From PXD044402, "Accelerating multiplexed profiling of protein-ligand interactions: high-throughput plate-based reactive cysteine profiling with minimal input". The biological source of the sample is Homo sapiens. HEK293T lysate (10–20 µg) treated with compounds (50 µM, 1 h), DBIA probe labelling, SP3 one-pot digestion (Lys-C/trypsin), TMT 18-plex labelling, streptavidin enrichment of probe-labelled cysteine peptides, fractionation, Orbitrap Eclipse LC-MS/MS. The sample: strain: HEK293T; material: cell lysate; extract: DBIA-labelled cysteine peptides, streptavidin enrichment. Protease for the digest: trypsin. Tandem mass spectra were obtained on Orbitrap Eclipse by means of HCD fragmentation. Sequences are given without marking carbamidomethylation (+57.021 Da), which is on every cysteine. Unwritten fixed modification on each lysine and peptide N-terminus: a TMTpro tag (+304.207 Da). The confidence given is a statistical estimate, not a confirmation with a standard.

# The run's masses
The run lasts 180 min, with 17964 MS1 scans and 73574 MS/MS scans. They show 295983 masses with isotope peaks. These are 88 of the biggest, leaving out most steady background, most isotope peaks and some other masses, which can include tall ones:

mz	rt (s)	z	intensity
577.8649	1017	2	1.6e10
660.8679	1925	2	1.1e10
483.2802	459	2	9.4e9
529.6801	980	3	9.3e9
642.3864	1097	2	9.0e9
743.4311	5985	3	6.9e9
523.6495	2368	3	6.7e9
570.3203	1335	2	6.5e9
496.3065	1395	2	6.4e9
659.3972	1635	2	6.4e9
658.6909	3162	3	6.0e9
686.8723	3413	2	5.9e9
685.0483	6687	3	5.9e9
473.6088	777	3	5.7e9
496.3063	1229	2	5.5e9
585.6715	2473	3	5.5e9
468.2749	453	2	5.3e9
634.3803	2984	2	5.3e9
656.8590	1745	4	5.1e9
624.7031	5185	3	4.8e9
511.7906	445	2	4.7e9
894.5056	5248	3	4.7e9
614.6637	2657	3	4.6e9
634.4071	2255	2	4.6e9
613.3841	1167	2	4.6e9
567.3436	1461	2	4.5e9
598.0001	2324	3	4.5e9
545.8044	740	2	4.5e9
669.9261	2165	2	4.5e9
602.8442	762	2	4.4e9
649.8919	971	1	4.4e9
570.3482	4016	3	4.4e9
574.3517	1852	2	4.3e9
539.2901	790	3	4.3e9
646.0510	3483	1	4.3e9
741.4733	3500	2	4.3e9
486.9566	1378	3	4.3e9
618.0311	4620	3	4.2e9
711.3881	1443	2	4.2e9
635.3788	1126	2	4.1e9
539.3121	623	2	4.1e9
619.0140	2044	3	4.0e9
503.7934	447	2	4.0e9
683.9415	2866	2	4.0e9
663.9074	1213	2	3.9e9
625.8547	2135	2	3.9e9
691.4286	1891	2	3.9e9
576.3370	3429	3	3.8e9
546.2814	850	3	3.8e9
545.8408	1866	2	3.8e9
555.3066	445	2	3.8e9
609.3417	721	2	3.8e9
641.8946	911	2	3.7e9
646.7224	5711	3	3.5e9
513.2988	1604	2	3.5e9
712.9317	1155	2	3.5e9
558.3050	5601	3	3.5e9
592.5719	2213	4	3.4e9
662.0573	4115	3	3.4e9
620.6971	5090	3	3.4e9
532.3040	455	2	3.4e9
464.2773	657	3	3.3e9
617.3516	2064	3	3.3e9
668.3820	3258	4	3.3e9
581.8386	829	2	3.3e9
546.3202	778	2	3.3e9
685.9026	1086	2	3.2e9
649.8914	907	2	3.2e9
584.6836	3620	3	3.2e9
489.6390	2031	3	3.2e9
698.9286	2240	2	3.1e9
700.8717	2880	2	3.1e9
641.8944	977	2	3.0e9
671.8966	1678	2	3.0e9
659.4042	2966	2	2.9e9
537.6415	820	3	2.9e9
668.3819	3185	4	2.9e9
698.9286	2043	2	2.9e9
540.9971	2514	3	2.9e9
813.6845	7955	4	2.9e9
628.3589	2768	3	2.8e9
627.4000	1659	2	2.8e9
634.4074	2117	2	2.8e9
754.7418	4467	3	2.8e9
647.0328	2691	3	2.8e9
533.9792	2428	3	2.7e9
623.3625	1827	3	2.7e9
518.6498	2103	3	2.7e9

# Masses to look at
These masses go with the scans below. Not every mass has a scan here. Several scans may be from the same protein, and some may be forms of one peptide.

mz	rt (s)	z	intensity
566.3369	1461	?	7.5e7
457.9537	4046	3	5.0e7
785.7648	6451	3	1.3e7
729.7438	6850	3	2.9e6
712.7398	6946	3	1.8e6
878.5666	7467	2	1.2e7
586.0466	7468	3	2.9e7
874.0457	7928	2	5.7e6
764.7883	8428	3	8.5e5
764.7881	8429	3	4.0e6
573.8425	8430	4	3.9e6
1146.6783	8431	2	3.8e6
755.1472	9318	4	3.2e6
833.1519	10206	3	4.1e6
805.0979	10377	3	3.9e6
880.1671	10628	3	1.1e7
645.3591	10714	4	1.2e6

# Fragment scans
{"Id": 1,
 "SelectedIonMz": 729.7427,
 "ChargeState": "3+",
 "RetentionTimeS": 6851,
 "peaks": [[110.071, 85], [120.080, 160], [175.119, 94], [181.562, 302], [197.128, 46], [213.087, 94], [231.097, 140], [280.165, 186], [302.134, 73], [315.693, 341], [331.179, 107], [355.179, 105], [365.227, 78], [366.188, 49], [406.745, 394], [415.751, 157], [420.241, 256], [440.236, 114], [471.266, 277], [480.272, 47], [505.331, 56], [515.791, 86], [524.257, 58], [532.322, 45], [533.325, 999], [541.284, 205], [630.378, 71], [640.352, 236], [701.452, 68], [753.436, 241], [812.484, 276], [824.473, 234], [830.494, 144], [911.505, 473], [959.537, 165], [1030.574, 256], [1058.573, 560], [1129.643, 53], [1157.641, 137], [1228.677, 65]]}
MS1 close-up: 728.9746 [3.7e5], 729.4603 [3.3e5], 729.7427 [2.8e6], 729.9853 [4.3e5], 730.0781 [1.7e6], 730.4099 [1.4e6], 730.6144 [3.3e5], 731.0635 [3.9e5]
Identified fragments:
- y1 +R, 175.119
- y4 +GHA, 440.236
- y5 +T, 541.284
- y6 +V, 640.352
- y7 +L, 753.436
- y8 +A, 824.473
- y9 +S, 911.505
- y10 +F, 1058.573
- y11 +V, 1157.641
- y12 +A, 1228.677
- b1 +D, 420.241
- b2 +L, 533.325
- b3 +P, 630.378
- b5 +VT, 830.494
- b6 +E, 959.537
- b7 +A, 1030.574
- b8 +V, 1129.643
- y3-NH3, 366.188
- y5-NH3, 524.257
- b5-H2O, 812.484
- a2, 505.331
- int PV, 197.128
- int TE-H2O, 213.087
- int TE, 231.097
- int TEA, 302.134
- immonium H, 110.071
- immonium F, 120.080
Top candidate: DLPVTEAVFSALVTGHAR
Estimated confidence: 99%
Protein: Leucine-rich PPR motif-containing protein, mitochondrial (LRPPRC, P42704)

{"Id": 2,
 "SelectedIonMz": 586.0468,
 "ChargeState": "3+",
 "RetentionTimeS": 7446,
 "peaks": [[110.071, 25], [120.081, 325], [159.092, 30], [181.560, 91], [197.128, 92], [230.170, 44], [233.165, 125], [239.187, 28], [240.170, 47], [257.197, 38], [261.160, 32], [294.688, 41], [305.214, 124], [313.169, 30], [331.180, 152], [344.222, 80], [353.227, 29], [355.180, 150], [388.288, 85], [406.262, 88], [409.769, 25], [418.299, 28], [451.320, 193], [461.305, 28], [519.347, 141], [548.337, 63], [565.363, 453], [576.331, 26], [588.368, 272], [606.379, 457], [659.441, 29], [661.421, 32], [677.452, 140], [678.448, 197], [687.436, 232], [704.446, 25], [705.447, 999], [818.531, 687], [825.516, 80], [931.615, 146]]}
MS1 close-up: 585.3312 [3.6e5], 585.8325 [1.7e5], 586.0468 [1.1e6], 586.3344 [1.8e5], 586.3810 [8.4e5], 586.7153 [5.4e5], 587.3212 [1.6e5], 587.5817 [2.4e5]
Identified fragments:
- y1 +K, 451.320
- y2 +N, 565.363
- y3 +L, 678.448
- y4 +F, 825.516
- b1 +T, 406.262
- b2 +I, 519.347
- b3 +S, 606.379
- b4 +V, 705.447
- b5 +I, 818.531
- b6 +L, 931.615
- y2-NH3, 548.337
- y3-NH3, 661.421
- b3-H2O, 588.368
- b4-H2O, 687.436
- a4, 677.452
- int LF-CO, 233.165
- int LF, 261.160
- immonium F, 120.081
- intact tag, 305.214
Top candidate: TISVILFLNK
Estimated confidence: 99%
Protein: Guanine nucleotide-binding protein G(s) subunit alpha isoforms short (GNAS, P63092)

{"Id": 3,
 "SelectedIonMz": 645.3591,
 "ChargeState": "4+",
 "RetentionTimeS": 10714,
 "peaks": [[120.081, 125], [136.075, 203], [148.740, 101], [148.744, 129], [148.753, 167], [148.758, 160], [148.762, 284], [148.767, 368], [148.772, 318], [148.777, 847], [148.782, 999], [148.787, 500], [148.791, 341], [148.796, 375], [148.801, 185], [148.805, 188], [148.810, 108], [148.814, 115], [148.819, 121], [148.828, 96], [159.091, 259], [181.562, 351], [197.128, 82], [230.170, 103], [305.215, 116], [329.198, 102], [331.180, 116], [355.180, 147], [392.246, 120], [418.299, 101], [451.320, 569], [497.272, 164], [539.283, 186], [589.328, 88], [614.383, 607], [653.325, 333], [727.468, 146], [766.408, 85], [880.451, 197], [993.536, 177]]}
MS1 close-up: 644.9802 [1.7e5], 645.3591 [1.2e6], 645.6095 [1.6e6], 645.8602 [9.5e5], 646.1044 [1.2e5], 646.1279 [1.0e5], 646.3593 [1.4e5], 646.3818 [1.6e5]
Identified fragments:
- y1 +K, 451.320
- y2 +Y, 614.383
- y3 +L, 727.468
- b1 +S, 392.246
- b2 +M(ox), 539.283
- b3 +N, 653.325
- b4 +I, 766.408
- b5 +N, 880.451
- b6 +L, 993.536
- b3-CH4SO, 589.328
- immonium Y, 136.075
- immonium W, 159.091
- intact tag, 305.215
Top candidate: SM(ox)NINLWSEITELLYK
Estimated confidence: 99%
Protein: Leucine-rich PPR motif-containing protein, mitochondrial (LRPPRC, P42704)

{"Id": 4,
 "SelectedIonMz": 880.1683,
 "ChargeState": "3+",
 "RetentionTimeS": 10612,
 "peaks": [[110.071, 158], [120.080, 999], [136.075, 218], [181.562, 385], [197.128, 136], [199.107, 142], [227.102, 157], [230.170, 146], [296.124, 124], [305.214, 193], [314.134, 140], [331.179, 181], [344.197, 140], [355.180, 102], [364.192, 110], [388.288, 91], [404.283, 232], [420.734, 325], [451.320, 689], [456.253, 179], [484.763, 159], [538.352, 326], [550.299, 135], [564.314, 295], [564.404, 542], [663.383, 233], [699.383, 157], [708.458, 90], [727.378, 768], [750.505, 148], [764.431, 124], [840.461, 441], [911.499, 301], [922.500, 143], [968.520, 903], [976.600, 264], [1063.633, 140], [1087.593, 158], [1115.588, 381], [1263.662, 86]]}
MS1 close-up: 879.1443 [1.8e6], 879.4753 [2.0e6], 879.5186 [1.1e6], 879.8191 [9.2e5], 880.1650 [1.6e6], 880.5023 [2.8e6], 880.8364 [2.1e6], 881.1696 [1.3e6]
Identified fragments:
- y1 +K, 451.320
- y2 +L, 564.404
- y4 +SV, 750.505
- y6 +PE, 976.600
- y7 +S, 1063.633
- b1 +V, 404.283
- b2 +C, 564.314
- b3 +Y, 727.378
- b4 +I, 840.461
- b5 +A, 911.499
- b6 +G, 968.520
- b7 +F, 1115.588
- a3, 699.383
- a7, 1087.593
- int PE-CO, 199.107
- int PE, 227.102
- int SPE-H2O, 296.124
- int SPE, 314.134
- immonium F, 120.080
- immonium Y, 136.075
- intact tag, 305.214
Top candidate: VCYIAGFFLTVSPESVLK
Estimated confidence: 99%
Protein: Adenosine kinase (ADK, P55263)

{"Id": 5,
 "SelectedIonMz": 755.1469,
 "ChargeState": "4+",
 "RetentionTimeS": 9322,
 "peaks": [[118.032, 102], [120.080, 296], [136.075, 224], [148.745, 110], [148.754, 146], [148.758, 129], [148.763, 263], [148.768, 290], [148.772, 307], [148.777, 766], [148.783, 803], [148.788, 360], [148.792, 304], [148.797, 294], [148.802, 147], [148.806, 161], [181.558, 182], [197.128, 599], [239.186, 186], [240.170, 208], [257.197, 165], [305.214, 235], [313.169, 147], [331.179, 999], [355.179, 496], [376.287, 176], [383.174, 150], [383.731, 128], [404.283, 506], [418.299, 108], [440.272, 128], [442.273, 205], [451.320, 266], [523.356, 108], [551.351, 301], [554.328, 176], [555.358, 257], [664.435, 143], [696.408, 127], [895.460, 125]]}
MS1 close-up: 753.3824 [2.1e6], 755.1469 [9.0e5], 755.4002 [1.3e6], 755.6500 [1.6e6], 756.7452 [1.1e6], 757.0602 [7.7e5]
Identified fragments:
- y8, 895.460
- b1 +H, 442.273
- b2 +L, 555.358
- b4++ +PN, 383.731
- b5++ +L, 440.272
- b7++ +LD, 554.328
- immonium F, 120.080
- immonium Y, 136.075
- intact tag, 305.214
Top candidate: HLPNLLDETQIFSYFSQFGTVTR
Estimated confidence: 90%
Protein: MKI67 FHA domain-interacting nucleolar phosphoprotein (NIFK, Q9BYG3)

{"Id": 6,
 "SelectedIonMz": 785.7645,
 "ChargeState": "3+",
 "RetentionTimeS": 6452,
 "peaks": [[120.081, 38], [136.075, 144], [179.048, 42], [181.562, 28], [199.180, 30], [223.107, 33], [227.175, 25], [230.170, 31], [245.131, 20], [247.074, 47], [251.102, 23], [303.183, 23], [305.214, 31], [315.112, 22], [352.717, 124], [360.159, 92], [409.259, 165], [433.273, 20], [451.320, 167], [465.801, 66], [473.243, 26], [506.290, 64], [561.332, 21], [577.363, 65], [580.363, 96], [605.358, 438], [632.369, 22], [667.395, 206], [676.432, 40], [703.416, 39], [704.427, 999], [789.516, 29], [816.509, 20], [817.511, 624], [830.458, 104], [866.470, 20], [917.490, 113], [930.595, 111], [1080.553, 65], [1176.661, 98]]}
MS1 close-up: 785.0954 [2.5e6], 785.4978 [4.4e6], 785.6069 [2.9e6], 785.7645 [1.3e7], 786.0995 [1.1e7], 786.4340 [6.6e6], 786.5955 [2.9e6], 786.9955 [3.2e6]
Identified fragments:
- y1 +K, 451.320
- y2 +E, 580.363
- y3 +S, 667.395
- y4 +Y, 830.458
- y5 +S, 917.490
- y6 +Y, 1080.553
- b3 +GSG, 506.290
- b4 +V, 605.358
- b5 +V, 704.427
- b6 +I, 817.511
- b7 +I, 930.595
- b9 +MD, 1176.661
- a4, 577.363
- a5, 676.432
- a6, 789.516
- int II-CO, 199.180
- int YS-CO, 223.107
- int II, 227.175
- int IM, 245.131
- int MD, 247.074
- int YS, 251.102
- int IMD, 360.159
- int IIMD, 473.243
- immonium Y, 136.075
- intact tag, 305.214
Top candidate: GSGVVIIMDVYSYSEK
Estimated confidence: 99%
Protein: Peroxisomal multifunctional enzyme type 2 (HSD17B4, P51659)

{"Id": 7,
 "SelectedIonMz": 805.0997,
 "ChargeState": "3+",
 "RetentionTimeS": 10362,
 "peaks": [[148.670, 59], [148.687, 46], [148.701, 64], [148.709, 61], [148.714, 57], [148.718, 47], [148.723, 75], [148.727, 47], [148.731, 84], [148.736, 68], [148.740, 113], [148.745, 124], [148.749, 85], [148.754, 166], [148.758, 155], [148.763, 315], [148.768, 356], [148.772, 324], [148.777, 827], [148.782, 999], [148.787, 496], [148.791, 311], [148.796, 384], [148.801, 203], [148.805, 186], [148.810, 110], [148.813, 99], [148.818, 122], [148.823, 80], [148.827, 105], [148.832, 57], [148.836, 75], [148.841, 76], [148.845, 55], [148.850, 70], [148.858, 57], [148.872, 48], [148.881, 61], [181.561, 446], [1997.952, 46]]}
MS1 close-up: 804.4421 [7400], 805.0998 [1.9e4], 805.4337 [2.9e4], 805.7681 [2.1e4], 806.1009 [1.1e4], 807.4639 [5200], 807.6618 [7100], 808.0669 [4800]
Identified fragments: nothing assigned
Top candidate: unassigned

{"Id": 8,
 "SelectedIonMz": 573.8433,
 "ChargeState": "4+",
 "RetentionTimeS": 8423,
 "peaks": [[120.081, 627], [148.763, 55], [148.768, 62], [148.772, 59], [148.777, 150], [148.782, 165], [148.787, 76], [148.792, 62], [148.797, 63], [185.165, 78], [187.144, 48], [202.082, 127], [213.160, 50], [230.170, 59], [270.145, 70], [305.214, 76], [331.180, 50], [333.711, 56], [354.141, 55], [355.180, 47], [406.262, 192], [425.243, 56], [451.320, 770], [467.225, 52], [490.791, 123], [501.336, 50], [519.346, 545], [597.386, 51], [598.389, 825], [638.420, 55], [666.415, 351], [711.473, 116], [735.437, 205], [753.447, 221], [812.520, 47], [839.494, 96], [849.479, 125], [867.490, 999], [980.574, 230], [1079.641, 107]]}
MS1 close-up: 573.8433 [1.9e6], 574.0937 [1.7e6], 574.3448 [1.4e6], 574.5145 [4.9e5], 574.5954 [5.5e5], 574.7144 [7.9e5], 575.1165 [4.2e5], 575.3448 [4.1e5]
Identified fragments:
- y1 +K, 451.320
- y2 +F, 598.389
- y3 +L, 711.473
- y4 +T, 812.520
- b1 +T, 406.262
- b2 +L, 519.346
- b3 +F, 666.415
- b4 +S, 753.447
- b5 +N, 867.490
- b6 +I, 980.574
- b7 +V, 1079.641
- b2-H2O, 501.336
- b4-H2O, 735.437
- b5-H2O, 849.479
- a3, 638.420
- a5, 839.494
- int IV-CO, 185.165
- int SN, 202.082
- int IV, 213.160
- immonium F, 120.081
- intact tag, 305.214
Top candidate: TLFSNIVLSGGSTLFK
Estimated confidence: 99%
Protein: Alpha-centractin (ACTR1A, P61163)

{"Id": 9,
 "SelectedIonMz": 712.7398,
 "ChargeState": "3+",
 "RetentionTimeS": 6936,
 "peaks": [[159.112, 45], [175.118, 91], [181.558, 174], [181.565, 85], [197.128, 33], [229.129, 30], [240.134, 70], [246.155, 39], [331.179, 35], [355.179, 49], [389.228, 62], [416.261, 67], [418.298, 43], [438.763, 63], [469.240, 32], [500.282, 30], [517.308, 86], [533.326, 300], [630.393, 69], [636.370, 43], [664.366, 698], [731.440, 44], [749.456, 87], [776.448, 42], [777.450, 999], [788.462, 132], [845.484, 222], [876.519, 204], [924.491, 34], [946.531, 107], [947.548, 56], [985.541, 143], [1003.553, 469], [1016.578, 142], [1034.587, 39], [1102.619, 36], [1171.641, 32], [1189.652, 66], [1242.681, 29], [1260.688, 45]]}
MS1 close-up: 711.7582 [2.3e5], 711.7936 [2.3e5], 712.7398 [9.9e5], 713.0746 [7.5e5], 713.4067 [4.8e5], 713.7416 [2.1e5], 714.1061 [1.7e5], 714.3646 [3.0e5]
Identified fragments:
- y1 +R, 175.118
- y2 +A, 246.155
- y4 +GI, 416.261
- y5 +T, 517.308
- y6 +I, 630.393
- y7 +T, 731.440
- y8 +G, 788.462
- y9 +G, 845.484
- y10 +T, 946.531
- y11 +G, 1003.553
- y12 +V, 1102.619
- y13 +S, 1189.652
- y14 +A, 1260.688
- b1 +L, 418.298
- b2 +D, 533.326
- b3 +M, 664.366
- b4 +L, 777.450
- b5 +V, 876.519
- b6 +A, 947.548
- b7 +S, 1034.587
- y2-NH3, 229.129
- y5-NH3, 500.282
- y11-H2O, 985.541
- y13-H2O, 1171.641
- y14-H2O, 1242.681
- b7-H2O, 1016.578
- a3, 636.370
- a4, 749.456
Top candidate: LDMLVASVGTGGTITGIAR
Estimated confidence: 99%
Protein: Cystathionine beta-synthase (CBS, P35520)

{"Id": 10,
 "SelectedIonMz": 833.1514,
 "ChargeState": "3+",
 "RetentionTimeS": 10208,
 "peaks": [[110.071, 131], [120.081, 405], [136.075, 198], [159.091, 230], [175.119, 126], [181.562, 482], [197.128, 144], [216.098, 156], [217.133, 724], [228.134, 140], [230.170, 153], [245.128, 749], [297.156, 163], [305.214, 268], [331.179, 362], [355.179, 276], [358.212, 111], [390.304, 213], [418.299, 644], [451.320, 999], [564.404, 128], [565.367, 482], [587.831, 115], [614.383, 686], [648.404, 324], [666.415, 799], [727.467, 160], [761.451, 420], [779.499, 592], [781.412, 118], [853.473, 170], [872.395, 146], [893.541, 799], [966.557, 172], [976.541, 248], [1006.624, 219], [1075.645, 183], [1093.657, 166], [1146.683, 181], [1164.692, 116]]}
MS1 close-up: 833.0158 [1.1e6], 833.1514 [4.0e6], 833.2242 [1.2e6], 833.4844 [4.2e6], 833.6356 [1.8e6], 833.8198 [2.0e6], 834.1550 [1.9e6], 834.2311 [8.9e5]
Identified fragments:
- y1 +K, 451.320
- y2 +Y, 614.383
- y3 +F, 761.451
- y5 +SQ, 976.541
- b1 +I, 418.299
- b2 +F, 565.367
- b3 +T, 666.415
- b4 +L, 779.499
- b5 +N, 893.541
- b6 +L, 1006.624
- b7 +S, 1093.657
- b8 +A, 1164.692
- b3-H2O, 648.404
- b7-H2O, 1075.645
- b8-H2O, 1146.683
- a1, 390.304
- int SQ, 216.098
- int PF-CO, 217.133
- int LN, 228.134
- int PF, 245.128
- int PFI, 358.212
- immonium F, 120.081
- immonium Y, 136.075
- intact tag, 305.214
Top candidate: IFTLNLSAPFISQFYK
Estimated confidence: 99%
Protein: Adenosine kinase (ADK, P55263)

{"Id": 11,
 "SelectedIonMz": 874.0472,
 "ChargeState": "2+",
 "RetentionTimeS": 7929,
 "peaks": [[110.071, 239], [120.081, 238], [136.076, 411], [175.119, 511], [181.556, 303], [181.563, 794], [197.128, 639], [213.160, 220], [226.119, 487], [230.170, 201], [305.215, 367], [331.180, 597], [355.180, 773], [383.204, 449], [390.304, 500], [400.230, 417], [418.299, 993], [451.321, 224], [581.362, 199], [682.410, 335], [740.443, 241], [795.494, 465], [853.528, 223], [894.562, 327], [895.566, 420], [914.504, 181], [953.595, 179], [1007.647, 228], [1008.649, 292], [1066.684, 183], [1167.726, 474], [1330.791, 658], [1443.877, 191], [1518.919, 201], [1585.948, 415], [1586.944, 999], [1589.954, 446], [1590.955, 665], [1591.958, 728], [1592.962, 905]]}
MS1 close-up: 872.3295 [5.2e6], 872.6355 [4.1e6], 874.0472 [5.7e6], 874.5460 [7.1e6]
Identified fragments:
- y1 +R, 175.119
- y3 +PQ, 400.230
- y6 +VLQ, 740.443
- y7 +L, 853.528
- b1 +L, 418.299
- b2 +Y, 581.362
- b3 +T, 682.410
- b4 +L, 795.494
- b5 +V, 894.562
- b6 +L, 1007.647
- y3-NH3, 383.204
- a1, 390.304
- immonium Y, 136.076
- intact tag, 305.215
Top candidate: LYTLVLVLQPQR
Estimated confidence: 99%
Protein: Oxidized purine nucleoside triphosphate hydrolase (NUDT1, P36639)

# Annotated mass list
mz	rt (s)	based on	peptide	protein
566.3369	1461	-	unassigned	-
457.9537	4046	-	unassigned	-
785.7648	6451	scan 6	GSGVVIIMDVYSYSEK	HSD17B4
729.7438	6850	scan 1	DLPVTEAVFSALVTGHAR	LRPPRC
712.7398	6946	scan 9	LDMLVASVGTGGTITGIAR	CBS
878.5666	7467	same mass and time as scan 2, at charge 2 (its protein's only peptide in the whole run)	TISVILFLNK	GNAS (rests on one peptide)
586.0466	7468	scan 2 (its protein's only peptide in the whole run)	TISVILFLNK	GNAS (rests on one peptide)
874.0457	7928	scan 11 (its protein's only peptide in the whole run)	LYTLVLVLQPQR	NUDT1 (rests on one peptide)
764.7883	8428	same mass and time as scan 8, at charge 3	TLFSNIVLSGGSTLFK	ACTR1A
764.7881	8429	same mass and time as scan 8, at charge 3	TLFSNIVLSGGSTLFK	ACTR1A
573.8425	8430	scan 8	TLFSNIVLSGGSTLFK	ACTR1A
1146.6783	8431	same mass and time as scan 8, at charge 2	TLFSNIVLSGGSTLFK	ACTR1A
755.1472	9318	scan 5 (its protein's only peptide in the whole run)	HLPNLLDETQIFSYFSQFGTVTR	NIFK (rests on one peptide)
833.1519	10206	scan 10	IFTLNLSAPFISQFYK	ADK
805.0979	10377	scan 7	unassigned	-
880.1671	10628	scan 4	VCYIAGFFLTVSPESVLK	ADK
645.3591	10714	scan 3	SM(ox)NINLWSEITELLYK	LRPPRC

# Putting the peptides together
- Scans 1 and 3: 2 peptides of Leucine-rich PPR motif-containing protein, mitochondrial (LRPPRC, P42704). These scans cover residues 227-244 and 551-566 of its 1394 residues.
- Scans 4 and 10: 2 peptides of Adenosine kinase (ADK, P55263). These scans cover residues 181-198 and 209-224 of its 362 residues.